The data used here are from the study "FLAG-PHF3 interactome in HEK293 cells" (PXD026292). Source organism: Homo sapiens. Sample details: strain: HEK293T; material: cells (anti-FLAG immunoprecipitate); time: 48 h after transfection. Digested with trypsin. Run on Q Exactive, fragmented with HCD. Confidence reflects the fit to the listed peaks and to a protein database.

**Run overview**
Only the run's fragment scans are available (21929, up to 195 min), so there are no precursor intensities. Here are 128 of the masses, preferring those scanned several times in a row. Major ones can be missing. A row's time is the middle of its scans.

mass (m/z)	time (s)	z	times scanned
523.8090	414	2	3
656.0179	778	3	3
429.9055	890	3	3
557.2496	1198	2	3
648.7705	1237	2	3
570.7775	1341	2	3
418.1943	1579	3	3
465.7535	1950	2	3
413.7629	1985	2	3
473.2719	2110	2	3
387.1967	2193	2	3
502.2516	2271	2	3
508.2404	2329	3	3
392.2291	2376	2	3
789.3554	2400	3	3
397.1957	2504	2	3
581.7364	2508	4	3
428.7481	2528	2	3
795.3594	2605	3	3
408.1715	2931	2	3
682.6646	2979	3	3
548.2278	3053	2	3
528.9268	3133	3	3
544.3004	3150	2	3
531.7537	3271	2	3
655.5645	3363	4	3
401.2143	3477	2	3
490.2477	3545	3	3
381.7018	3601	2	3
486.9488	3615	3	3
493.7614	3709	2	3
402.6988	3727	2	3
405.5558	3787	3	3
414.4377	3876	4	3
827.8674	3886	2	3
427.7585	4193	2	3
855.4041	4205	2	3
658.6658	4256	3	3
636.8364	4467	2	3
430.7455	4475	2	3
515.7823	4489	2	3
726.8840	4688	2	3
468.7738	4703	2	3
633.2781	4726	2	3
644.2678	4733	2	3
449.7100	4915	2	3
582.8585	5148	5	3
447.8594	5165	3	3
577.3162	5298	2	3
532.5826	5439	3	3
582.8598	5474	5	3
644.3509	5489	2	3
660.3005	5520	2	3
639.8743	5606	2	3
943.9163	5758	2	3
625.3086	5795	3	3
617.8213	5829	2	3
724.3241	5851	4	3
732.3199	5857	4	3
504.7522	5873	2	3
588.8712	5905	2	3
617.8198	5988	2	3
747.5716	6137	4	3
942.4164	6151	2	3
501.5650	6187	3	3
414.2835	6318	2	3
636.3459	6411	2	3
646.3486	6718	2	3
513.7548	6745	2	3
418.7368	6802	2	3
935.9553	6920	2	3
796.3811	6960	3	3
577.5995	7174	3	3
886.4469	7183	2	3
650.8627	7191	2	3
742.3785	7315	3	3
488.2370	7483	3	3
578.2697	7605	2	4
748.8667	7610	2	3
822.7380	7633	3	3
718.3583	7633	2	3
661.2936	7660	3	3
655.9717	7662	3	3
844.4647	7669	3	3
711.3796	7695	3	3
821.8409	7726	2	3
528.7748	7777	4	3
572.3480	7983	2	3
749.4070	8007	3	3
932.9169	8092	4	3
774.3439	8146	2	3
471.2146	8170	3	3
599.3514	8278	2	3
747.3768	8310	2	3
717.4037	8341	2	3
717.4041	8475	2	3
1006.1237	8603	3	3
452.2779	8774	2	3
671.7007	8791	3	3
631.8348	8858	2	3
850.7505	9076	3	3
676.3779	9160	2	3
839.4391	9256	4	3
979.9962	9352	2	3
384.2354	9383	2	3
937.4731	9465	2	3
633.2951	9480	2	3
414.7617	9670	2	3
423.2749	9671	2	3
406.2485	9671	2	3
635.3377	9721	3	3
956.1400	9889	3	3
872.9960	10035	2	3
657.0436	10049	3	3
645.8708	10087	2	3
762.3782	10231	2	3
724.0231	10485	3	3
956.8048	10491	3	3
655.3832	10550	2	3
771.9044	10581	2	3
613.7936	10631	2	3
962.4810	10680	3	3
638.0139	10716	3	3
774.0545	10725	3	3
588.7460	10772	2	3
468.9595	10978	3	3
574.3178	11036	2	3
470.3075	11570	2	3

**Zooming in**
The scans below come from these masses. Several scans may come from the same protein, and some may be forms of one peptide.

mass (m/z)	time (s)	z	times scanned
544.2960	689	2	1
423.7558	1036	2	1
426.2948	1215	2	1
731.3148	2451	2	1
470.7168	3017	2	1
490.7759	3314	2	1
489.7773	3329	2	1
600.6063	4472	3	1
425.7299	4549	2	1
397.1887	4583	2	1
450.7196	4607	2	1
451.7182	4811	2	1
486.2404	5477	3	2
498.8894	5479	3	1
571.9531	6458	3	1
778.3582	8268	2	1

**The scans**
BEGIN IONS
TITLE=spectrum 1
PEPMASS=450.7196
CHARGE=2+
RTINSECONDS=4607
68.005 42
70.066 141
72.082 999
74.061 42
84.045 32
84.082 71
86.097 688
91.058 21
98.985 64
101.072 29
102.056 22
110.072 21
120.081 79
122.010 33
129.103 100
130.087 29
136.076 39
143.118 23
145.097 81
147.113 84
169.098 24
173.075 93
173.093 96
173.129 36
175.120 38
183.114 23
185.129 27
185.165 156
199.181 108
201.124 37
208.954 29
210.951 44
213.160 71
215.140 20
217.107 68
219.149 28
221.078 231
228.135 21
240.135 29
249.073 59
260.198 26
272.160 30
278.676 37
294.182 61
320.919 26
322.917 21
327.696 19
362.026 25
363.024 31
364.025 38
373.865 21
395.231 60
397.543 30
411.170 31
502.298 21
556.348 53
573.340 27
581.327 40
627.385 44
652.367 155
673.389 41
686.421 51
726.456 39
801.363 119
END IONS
Interpreted peaks: 147.11 [y1], 294.18 [y2], 395.23 [y3], 581.33 [y5], 652.37 [y6], 801.36 [y7], 249.07 [b2], 129.10 [y1-H2O], 130.09 [y1-NH3], 221.08 [a2], 72.08 [imm. V], 74.06 [imm. T], 84.08 [imm. K-NH3], 120.08 [imm. F]
Proposed sequence: VC[+45.9877]ASVTFK, 99%
Protein: Exportin-2 (CSE1L, P55060)

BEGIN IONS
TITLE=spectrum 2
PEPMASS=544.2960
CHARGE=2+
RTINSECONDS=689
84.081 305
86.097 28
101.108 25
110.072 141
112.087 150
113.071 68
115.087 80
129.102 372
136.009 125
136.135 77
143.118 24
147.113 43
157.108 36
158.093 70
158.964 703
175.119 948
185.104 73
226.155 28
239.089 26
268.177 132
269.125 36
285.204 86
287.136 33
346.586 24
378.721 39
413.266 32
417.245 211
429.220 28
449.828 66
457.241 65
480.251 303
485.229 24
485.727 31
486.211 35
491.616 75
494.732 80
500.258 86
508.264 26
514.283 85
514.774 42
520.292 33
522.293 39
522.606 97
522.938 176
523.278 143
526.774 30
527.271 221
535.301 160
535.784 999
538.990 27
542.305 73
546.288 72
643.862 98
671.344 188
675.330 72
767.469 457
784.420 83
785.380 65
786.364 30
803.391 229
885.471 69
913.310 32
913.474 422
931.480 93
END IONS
Interpreted peaks: 175.12 [y1], 417.25 [y3], 546.29 [y4], 675.33 [y5], 803.39 [y6], 480.25 [y7^2], 285.20 [b2], 413.27 [b3], 542.31 [b4], 671.34 [b5], 913.47 [b7], 457.24 [b7^2], 157.11 [y1-H2O], 158.09 [y1-NH3], 287.14 [y2-NH3], 785.38 [y6-H2O], 786.36 [y6-NH3], 268.18 [b2-NH3], 101.11 [a1], 535.78 [parent-NH3^2], 84.08 [imm. K-NH3], 86.10 [imm. L/I], 112.09 [imm. R-NH3]
Proposed sequence: KRQEEIER, 80%; KRQEELER, 15%
These differ only by I and L, which have the same mass.
Protein: Cell division cycle and apoptosis regulator protein 1 (CCAR1, Q8IX12) (or a close relative)

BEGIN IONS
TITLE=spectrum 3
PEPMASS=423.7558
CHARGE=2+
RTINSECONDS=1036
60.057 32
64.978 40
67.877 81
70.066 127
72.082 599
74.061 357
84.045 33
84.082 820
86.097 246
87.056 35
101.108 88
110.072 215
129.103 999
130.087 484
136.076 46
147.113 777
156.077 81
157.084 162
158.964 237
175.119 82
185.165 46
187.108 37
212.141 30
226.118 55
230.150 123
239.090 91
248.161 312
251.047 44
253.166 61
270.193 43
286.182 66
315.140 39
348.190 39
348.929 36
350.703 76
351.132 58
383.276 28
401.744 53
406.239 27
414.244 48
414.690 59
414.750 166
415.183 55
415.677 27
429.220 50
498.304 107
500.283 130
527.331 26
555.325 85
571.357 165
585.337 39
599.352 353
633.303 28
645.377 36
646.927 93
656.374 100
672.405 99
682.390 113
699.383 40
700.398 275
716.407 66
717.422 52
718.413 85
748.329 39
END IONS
Interpreted peaks: 147.11 [y1], 248.16 [y2], 270.19 [b2], 500.28 [b4], 599.35 [b5], 700.40 [b6], 350.70 [b6^2], 129.10 [y1-H2O], 130.09 [y1-NH3], 230.15 [y2-H2O], 253.17 [b2-NH3], 682.39 [b6-H2O], 571.36 [a5], 672.41 [a6], 414.75 [parent-H2O^2], 72.08 [imm. V], 74.06 [imm. T], 84.05 [imm. E-H2O], 84.08 [imm. K-NH3], 86.10 [imm. L/I], 101.11 [imm. K]
Proposed sequence: LRETVTK, 90%
Protein: Condensin complex subunit 1 (NCAPD2, Q15021)

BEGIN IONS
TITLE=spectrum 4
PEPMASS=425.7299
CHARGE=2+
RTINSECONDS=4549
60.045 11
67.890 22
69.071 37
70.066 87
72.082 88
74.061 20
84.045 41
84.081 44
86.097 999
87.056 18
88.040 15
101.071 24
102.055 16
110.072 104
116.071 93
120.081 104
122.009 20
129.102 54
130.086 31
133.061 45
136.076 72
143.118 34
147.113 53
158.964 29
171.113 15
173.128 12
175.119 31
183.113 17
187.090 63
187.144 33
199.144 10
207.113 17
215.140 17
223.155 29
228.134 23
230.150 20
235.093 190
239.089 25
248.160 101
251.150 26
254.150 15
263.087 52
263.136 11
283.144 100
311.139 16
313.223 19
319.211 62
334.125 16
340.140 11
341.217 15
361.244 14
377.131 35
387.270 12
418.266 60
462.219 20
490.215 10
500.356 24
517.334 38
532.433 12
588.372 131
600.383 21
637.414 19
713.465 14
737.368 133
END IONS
Interpreted peaks: 147.11 [y1], 248.16 [y2], 361.24 [y3], 418.27 [y4], 517.33 [y5], 588.37 [y6], 737.37 [y7], 263.09 [b2], 334.13 [b3], 490.22 [b5], 129.10 [y1-H2O], 130.09 [y1-NH3], 230.15 [y2-H2O], 235.09 [a2], 462.22 [a5], 143.12 [int AV-CO], 171.11 [int AV], 187.14 [int IT-CO], 215.14 [int IT], 228.13 [int AVG], 341.22 [int AVGI], 377.13 [int C[+45.9877]AVG], 72.08 [imm. V], 74.06 [imm. T], 84.08 [imm. K-NH3], 86.10 [imm. L/I]
Proposed sequence: IC[+45.9877]AVGITK, 99%
Protein: Exportin-2 (CSE1L, P55060)

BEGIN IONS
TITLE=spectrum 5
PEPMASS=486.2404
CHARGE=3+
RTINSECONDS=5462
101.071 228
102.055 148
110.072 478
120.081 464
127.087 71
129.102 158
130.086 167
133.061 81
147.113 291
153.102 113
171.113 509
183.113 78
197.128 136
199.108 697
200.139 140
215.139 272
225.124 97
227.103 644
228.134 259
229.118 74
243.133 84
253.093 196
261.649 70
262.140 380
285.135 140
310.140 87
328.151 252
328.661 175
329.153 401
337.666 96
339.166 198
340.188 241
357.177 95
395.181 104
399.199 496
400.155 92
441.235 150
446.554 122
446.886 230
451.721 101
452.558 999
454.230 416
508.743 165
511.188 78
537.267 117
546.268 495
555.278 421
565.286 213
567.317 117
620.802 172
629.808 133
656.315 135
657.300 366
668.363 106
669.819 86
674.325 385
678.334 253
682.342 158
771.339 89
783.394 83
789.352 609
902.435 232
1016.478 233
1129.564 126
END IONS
Interpreted peaks: 147.11 [y1], 262.14 [y2], 399.20 [y3], 546.27 [y4], 674.33 [y5], 337.67 [y5^2], 789.35 [y6], 395.18 [y6^2], 902.44 [y7], 451.72 [y7^2], 1016.48 [y8], 508.74 [y8^2], 1129.56 [y9], 565.29 [y9^2], 629.81 [y10^2], 678.33 [y11^2], 452.56 [y11^3], 199.11 [b2], 328.15 [b3], 441.24 [b4], 555.28 [b5], 668.36 [b6], 783.39 [b7], 129.10 [y1-H2O], 130.09 [y1-NH3], 656.32 [y5-H2O], 657.30 [y5-NH3], 328.66 [y5-H2O^2], 329.15 [y5-NH3^2], 771.34 [y6-H2O], 620.80 [y10-H2O^2], 669.82 [y11-NH3^2], 310.14 [b3-H2O], 537.27 [b5-H2O], 171.11 [a2], 200.14 [int LN-CO], 215.14 [int EL-CO], 225.12 [int EL-H2O], 227.10 [int PE], 228.13 [int LN], 229.12 [int LD], 243.13 [int EL], 253.09 [int HD], 285.14 [int FH], 339.17 [int ELN-H2O], 340.19 [int PEL], 357.18 [int ELN], 454.23 [int PELN], 567.32 [int PELNL], 682.34 [int PELNLD], 101.07 [imm. Q], 102.06 [imm. E], 110.07 [imm. H], 120.08 [imm. F]
Proposed sequence: TPELNLDQFHDK, 99%
Protein: Calnexin (CANX, P27824)

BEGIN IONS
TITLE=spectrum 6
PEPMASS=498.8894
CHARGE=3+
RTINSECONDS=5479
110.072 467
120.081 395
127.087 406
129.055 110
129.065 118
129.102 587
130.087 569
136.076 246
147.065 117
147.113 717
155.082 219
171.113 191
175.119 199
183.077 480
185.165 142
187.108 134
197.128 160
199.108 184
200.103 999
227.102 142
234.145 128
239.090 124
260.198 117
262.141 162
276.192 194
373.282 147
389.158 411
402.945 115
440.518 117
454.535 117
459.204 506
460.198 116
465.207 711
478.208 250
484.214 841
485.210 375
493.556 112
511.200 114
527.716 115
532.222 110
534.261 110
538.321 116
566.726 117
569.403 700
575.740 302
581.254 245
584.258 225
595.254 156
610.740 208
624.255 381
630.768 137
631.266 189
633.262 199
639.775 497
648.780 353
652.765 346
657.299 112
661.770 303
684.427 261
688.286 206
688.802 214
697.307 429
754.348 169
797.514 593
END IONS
Relative to scan 5, this peptide measures about 37.95 Da heavier. Shared peaks include that scan's b2, y1 and y2. Shifted by that mass, divided by the ion's charge: scan 5's y8^2 to 527.72, y9^2 to 584.26, y10^2 to 648.78, y11^2 to 697.31, y11^3 to 465.21.
Interpreted peaks: 147.11 [y1], 262.14 [y2], 200.10 [y3^2], 527.72 [y8^2], 584.26 [y9^2], 648.78 [y10^2], 697.31 [y11^2], 465.21 [y11^3], 199.11 [b2], 129.10 [y1-H2O], 130.09 [y1-NH3], 657.30 [y5-NH3], 575.74 [y9-NH3^2], 639.78 [y10-H2O^2], 171.11 [a2], 110.07 [imm. H], 120.08 [imm. F]
Proposed sequence: TPELNLDQFHDK + a calcium ion in place of two protons (+37.947 Da) (site open), 90%
Protein: Calnexin (CANX, P27824)

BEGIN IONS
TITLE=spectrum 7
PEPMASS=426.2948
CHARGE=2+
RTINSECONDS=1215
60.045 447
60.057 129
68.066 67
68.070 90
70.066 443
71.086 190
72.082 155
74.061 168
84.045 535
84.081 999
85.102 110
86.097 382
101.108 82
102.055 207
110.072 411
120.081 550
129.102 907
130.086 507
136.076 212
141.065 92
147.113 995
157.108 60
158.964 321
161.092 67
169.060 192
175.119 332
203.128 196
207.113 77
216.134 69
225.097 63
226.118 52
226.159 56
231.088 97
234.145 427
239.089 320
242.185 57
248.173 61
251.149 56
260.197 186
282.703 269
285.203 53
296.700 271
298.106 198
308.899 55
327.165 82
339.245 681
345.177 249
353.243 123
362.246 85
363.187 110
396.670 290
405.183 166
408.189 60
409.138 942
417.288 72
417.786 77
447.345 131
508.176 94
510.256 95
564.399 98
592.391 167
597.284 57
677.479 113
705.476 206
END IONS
Interpreted peaks: 147.11 [y1], 260.20 [y2], 362.25 [y6^2], 592.39 [b5], 296.70 [b5^2], 705.48 [b6], 353.24 [b6^2], 129.10 [y1-H2O], 130.09 [y1-NH3], 242.19 [y2-H2O], 101.11 [a1], 564.40 [a5], 677.48 [a6], 417.29 [parent-H2O^2], 417.79 [parent-NH3^2], 70.07 [imm. P], 84.08 [imm. K-NH3], 86.10 [imm. L/I]
Proposed sequence: KPIPRIK, 95%
Protein: Methylcytosine dioxygenase TET1 (TET1, Q8NFU7)

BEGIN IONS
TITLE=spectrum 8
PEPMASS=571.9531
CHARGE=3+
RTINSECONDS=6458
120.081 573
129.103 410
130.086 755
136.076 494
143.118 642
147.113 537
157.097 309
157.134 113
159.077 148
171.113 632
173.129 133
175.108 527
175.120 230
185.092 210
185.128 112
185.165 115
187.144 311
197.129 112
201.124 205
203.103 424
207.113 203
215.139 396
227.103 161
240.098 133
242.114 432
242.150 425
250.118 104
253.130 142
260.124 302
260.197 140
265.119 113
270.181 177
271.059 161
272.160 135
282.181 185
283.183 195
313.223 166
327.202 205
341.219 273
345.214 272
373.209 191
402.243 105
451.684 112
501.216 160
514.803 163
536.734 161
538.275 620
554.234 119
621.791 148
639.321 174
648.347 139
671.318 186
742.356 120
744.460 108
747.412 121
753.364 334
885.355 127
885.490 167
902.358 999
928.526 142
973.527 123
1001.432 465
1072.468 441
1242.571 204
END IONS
Interpreted peaks: 175.12 [y1], 538.28 [y4], 639.32 [y5], 753.36 [y6], 902.36 [y7], 451.68 [y7^2], 1001.43 [y8], 501.22 [y8^2], 1072.47 [y9], 536.73 [y9^2], 1242.57 [y11], 621.79 [y11^2], 671.32 [y12^2], 203.10 [b2], 260.12 [b3], 373.21 [b4], 185.09 [b2-H2O], 242.11 [b3-H2O], 175.11 [a2], 345.21 [a4], 242.15 [int GLA], 270.18 [int GLV], 272.16 [int TGL], 327.20 [int GLVG], 341.22 [int VGLA]
Proposed sequence: TTGLVGLAVC[+45.9877]NTPHER, 99%
Protein: NADH dehydrogenase [ubiquinone] 1 alpha subcomplex subunit 5 (NDUFA5, Q16718)

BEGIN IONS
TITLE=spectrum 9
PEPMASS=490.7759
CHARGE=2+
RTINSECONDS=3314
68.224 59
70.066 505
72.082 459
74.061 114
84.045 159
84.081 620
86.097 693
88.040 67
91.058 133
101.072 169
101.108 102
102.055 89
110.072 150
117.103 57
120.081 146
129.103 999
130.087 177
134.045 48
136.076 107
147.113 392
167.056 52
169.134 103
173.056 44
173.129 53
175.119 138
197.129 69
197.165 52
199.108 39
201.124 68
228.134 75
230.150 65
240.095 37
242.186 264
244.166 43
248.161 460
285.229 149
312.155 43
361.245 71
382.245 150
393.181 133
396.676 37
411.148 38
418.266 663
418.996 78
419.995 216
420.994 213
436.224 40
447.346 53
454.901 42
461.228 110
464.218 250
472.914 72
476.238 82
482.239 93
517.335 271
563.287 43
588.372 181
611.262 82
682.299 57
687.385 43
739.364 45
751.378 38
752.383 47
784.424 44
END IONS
Compared with scan 4, the neutral mass is about 130.09 Da heavier. Recurring here: scan 4's y1, y2, y3, y4, y5 and y6. Shifted by that mass: scan 4's b2 to 393.18 (b3 here), b3 to 464.22 (b4 here).
Interpreted peaks: 147.11 [y1], 248.16 [y2], 361.25 [y3], 418.27 [y4], 517.34 [y5], 588.37 [y6], 739.36 [y7], 242.19 [b2], 393.18 [b3], 464.22 [b4], 563.29 [b5], 129.10 [y1-H2O], 130.09 [y1-NH3], 230.15 [y2-H2O], 201.12 [y4-NH3^2], 101.11 [a1], 436.22 [a4], 228.13 [int AVG], 72.08 [imm. V], 74.06 [imm. T], 84.08 [imm. K-NH3], 86.10 [imm. L/I]
Proposed sequence: KIC[+47.9847]AVGITK, 90%
Protein: Exportin-2 (CSE1L, P55060)

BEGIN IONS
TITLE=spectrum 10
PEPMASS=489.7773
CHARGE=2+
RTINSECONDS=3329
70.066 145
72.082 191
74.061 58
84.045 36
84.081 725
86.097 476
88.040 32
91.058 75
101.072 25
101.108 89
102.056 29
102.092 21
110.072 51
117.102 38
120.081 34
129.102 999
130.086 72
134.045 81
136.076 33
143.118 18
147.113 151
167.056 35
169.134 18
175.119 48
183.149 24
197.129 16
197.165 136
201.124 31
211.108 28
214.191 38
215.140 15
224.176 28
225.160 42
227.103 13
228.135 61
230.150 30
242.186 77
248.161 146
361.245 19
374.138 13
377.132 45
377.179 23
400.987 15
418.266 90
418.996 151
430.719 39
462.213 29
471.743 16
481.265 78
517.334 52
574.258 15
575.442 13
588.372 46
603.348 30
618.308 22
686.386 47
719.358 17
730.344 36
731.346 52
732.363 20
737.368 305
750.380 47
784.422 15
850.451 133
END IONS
Relative to scan 9, this peptide measures about 2.00 Da lighter. The peaks in common include scan 9's b2, y1, y2, y3, y4, y5 and y6. Moved by the same mass: that scan's y7 to 737.37.
Interpreted peaks: 147.11 [y1], 248.16 [y2], 361.25 [y3], 418.27 [y4], 517.33 [y5], 588.37 [y6], 737.37 [y7], 850.45 [y8], 242.19 [b2], 618.31 [b6], 129.10 [y1-H2O], 130.09 [y1-NH3], 230.15 [y2-H2O], 201.12 [y4-NH3^2], 719.36 [y7-H2O], 224.18 [b2-H2O], 225.16 [b2-NH3], 101.11 [a1], 214.19 [a2], 481.27 [parent-NH3^2], 228.14 [int AVG], 377.13 [int C[+45.9877]AVG], 72.08 [imm. V], 74.06 [imm. T], 84.08 [imm. K-NH3], 86.10 [imm. L/I]
Proposed sequence: KIC[+45.9877]AVGITK, 99%
Protein: Exportin-2 (CSE1L, P55060)

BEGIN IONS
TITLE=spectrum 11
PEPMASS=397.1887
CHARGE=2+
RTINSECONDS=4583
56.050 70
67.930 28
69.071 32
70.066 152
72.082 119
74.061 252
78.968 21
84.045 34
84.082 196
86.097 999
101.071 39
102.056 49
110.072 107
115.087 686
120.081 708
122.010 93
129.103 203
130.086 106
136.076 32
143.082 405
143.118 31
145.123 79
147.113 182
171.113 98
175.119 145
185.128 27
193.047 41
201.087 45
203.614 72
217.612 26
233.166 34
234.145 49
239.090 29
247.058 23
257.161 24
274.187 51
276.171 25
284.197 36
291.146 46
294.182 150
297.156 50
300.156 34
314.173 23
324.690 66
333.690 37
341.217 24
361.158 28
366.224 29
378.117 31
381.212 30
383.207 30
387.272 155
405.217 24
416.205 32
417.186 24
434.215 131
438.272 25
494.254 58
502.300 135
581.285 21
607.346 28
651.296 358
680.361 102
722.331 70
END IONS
Interpreted peaks: 175.12 [y1], 274.19 [y2], 387.27 [y3], 502.30 [y4], 651.30 [y5], 722.33 [y6], 143.08 [b2], 257.16 [y2-NH3], 115.09 [a2], 378.12 [int C[+45.9877]DL], 72.08 [imm. V], 86.10 [imm. L/I]
Proposed sequence: AAC[+45.9877]DLVR, 99%
Protein: Exportin-2 (CSE1L, P55060)

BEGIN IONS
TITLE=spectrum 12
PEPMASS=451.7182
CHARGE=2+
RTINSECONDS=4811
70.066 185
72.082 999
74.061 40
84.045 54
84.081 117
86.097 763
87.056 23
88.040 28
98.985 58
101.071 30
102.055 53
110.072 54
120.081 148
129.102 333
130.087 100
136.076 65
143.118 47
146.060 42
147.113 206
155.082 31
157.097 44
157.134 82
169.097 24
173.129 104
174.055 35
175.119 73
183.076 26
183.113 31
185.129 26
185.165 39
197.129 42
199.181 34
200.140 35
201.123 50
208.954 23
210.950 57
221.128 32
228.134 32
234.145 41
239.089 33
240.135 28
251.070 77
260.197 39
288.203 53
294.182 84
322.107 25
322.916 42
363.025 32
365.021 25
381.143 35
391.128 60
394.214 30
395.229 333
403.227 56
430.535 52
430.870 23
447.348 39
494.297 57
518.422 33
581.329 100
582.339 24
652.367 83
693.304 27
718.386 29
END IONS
Against scan 1, this peptide measures about 2.00 Da heavier. Shared peaks include that scan's y1, y2, y3, y5 and y6. Shifted by that mass: scan 1's b2 to 251.07.
Interpreted peaks: 147.11 [y1], 294.18 [y2], 395.23 [y3], 494.30 [y4], 581.33 [y5], 652.37 [y6], 251.07 [b2], 322.11 [b3], 129.10 [y1-H2O], 130.09 [y1-NH3], 391.13 [b4-H2O], 173.13 [int VT-CO], 183.11 [int VT-H2O], 201.12 [int VT], 72.08 [imm. V], 74.06 [imm. T], 84.08 [imm. K-NH3], 120.08 [imm. F]
Proposed sequence: VC[+47.9847]ASVTFK, 90%
Protein: Exportin-2 (CSE1L, P55060)

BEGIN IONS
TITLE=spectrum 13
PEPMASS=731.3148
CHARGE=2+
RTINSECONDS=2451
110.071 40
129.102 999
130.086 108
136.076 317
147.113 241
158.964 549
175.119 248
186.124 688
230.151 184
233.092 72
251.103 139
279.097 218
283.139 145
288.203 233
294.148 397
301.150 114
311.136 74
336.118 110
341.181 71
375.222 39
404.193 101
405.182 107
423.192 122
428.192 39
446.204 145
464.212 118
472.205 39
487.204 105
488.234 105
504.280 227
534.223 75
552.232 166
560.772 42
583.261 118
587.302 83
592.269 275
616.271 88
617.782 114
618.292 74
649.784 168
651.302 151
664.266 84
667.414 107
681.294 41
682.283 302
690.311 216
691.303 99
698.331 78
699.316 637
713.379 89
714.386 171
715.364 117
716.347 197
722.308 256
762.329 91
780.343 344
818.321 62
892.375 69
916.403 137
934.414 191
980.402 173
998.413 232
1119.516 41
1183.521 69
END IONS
Interpreted peaks: 147.11 [y1], 294.15 [y2], 423.19 [y3], 552.23 [y4], 651.30 [y5], 780.34 [y6], 998.41 [y7], 1183.52 [y9], 592.27 [y9^2], 649.78 [y10^2], 279.10 [b2], 336.12 [b3], 464.21 [b4], 682.28 [b5], 129.10 [y1-H2O], 130.09 [y1-NH3], 230.15 [y2-CH4SO], 405.18 [y3-H2O], 488.23 [y4-CH4SO], 534.22 [y4-H2O], 587.30 [y5-CH4SO], 716.35 [y6-CH4SO], 762.33 [y6-H2O], 934.41 [y7-CH4SO], 980.40 [y7-H2O], 583.26 [y9-H2O^2], 617.78 [y10-CH4SO^2], 446.20 [b4-H2O], 664.27 [b5-H2O], 892.38 [b7-H2O], 251.10 [a2], 699.32 [parent-CH4SO^2], 722.31 [parent-H2O^2], 186.12 [int GK], 301.15 [int DGK], 404.19 [int GKW[+31.9898]], 487.20 [int EVEE], 136.08 [imm. Y]
Proposed sequence: YDGKW[+31.9898]EVEEM[+15.9949]K, 90%
Protein: Calnexin (CANX, P27824)

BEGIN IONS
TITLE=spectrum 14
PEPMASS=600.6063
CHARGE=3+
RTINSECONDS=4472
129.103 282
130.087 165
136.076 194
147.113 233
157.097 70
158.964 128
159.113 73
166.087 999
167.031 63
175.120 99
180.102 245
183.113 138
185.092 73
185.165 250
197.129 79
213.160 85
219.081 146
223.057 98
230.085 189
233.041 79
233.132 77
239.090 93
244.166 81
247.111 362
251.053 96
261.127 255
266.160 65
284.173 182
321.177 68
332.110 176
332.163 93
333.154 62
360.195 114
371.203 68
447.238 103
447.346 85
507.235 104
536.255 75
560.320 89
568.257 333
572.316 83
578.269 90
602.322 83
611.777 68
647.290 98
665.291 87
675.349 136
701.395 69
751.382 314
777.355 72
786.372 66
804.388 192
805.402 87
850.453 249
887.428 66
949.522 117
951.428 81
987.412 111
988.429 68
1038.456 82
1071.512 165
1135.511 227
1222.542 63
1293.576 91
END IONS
Interpreted peaks: 147.11 [y1], 284.17 [y2], 447.24 [y3], 560.32 [y4], 675.35 [y5], 804.39 [y6], 951.43 [y7], 1038.46 [y8], 1135.51 [y9], 568.26 [y9^2], 1222.54 [y10], 611.78 [y10^2], 1293.58 [y11], 647.29 [y11^2], 507.24 [b4], 578.27 [b5], 665.29 [b6], 129.10 [y1-H2O], 130.09 [y1-NH3], 266.16 [y2-H2O], 786.37 [y6-H2O], 887.43 [y7-CH4SO], 1071.51 [y9-CH4SO], 136.08 [imm. Y]
Proposed sequence: VMLM[+31.9898]ASPSM[+15.9949]EDLYHK, 55%; VM[+31.9898]LMASPSM[+15.9949]EDLYHK, 30%
These differ only in where the modification sits.
Protein: Cell division cycle and apoptosis regulator protein 1 (CCAR1, Q8IX12)

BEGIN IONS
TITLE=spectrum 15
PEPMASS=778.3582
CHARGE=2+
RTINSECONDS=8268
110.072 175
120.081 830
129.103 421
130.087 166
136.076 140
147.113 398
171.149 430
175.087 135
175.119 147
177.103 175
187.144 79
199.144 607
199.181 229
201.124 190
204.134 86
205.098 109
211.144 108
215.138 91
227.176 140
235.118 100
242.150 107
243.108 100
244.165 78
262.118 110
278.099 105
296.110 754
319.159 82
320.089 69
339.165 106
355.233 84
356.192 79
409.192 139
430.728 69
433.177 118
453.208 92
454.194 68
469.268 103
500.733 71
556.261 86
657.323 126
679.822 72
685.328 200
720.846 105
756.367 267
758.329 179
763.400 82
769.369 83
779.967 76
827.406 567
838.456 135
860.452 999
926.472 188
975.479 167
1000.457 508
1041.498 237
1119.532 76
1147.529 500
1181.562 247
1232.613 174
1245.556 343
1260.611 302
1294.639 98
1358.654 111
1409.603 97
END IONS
Interpreted peaks: 147.11 [y1], 296.11 [y2], 409.19 [y3], 556.26 [y4], 720.85 [y11^2], 758.33 [b6], 1000.46 [b8], 500.73 [b8^2], 1147.53 [b9], 1260.61 [b10], 1409.60 [b11], 129.10 [y1-H2O], 130.09 [y1-NH3], 278.10 [y2-H2O], 201.12 [a2], 1119.53 [a9], 1232.61 [a10], 120.08 [imm. F]
Proposed sequence: DIEREDIEFIC[+45.9877]K, 99%
Protein: T-complex protein 1 subunit delta (CCT4, P50991)
Likely interfering peptide: VVIGM[+15.9949]DVAASEFFR/2 at m/z 778.89, with 175.12 [y1], 199.14 [b2], 685.33 [y5], 756.37 [y6], 827.41 [y7], 926.47 [y8], 1041.50 [y9], 1245.56 [y11]

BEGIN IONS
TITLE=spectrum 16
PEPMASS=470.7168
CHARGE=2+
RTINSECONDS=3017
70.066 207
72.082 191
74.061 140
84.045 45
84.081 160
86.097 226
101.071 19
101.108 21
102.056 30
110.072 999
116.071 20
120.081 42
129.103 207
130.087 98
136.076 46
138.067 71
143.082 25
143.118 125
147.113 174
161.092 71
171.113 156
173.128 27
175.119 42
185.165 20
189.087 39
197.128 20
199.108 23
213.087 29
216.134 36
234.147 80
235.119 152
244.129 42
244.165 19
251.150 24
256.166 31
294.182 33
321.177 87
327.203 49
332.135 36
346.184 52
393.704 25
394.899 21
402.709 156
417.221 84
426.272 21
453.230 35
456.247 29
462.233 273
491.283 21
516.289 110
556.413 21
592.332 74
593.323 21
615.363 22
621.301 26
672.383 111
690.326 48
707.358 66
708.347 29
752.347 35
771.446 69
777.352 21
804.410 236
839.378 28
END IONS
Interpreted peaks: 147.11 [y1], 294.18 [y2], 752.35 [y6], 839.38 [y7], 189.09 [b2], 129.10 [y1-H2O], 130.09 [y1-NH3], 74.06 [a1], 161.09 [a2], 72.08 [imm. V], 84.05 [imm. E-H2O], 84.08 [imm. K-NH3], 101.11 [imm. K], 102.06 [imm. E], 120.08 [imm. F]
Proposed sequence: TSDDEVFK, 95%
Protein: Carboxypeptidase D (CPD, O75976)
Likely interfering peptide: AVVGVVAGGGR/2 at m/z 471.28, with 171.11 [b2], 175.12 [y1], 327.20 [b4], 346.18 [y4], 417.22 [y5], 426.27 [b5], 516.29 [y6], 672.38 [y8], 771.45 [y9]

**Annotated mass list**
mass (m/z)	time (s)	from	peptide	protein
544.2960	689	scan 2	KRQEEIER (I or L uncertain)	CCAR1 (or a close relative)
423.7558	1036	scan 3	LRETVTK	NCAPD2
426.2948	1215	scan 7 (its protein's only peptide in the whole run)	KPIPRIK	TET1 (rests on one peptide)
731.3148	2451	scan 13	YDGKW[+31.9898]EVEEM[+15.9949]K	CANX
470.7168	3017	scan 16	TSDDEVFK	CPD
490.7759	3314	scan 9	KIC[+47.9847]AVGITK	CSE1L
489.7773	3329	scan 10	KIC[+45.9877]AVGITK	CSE1L
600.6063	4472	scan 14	VMLM[+31.9898]ASPSM[+15.9949]EDLYHK (site uncertain)	CCAR1
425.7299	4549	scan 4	IC[+45.9877]AVGITK	CSE1L
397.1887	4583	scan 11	AAC[+45.9877]DLVR	CSE1L
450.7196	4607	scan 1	VC[+45.9877]ASVTFK	CSE1L
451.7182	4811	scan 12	VC[+47.9847]ASVTFK	CSE1L
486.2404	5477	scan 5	TPELNLDQFHDK	CANX
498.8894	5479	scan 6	TPELNLDQFHDK, carrying a calcium ion in place of two protons (+37.947 Da) at an undetermined site	CANX
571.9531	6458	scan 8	TTGLVGLAVC[+45.9877]NTPHER	NDUFA5
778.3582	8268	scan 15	DIEREDIEFIC[+45.9877]K	CCT4

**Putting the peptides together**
- Scans 1, 4, 9, 10, 11 and 12: 4 peptides of Exportin-2 (CSE1L, P55060). These scans cover residues 60-67, 385-391 and 840-848 of its 971 residues.
- Scans 2 and 14: 2 peptides of Cell division cycle and apoptosis regulator protein 1 (CCAR1, Q8IX12). These scans cover residues 449-463 and 707-714 of its 1150 residues. 1 of the peptides could also come from a close relative.
- Scans 5, 6 and 13: 2 peptides of Calnexin (CANX, P27824). These scans cover residues 100-110 and 171-182 of its 592 residues.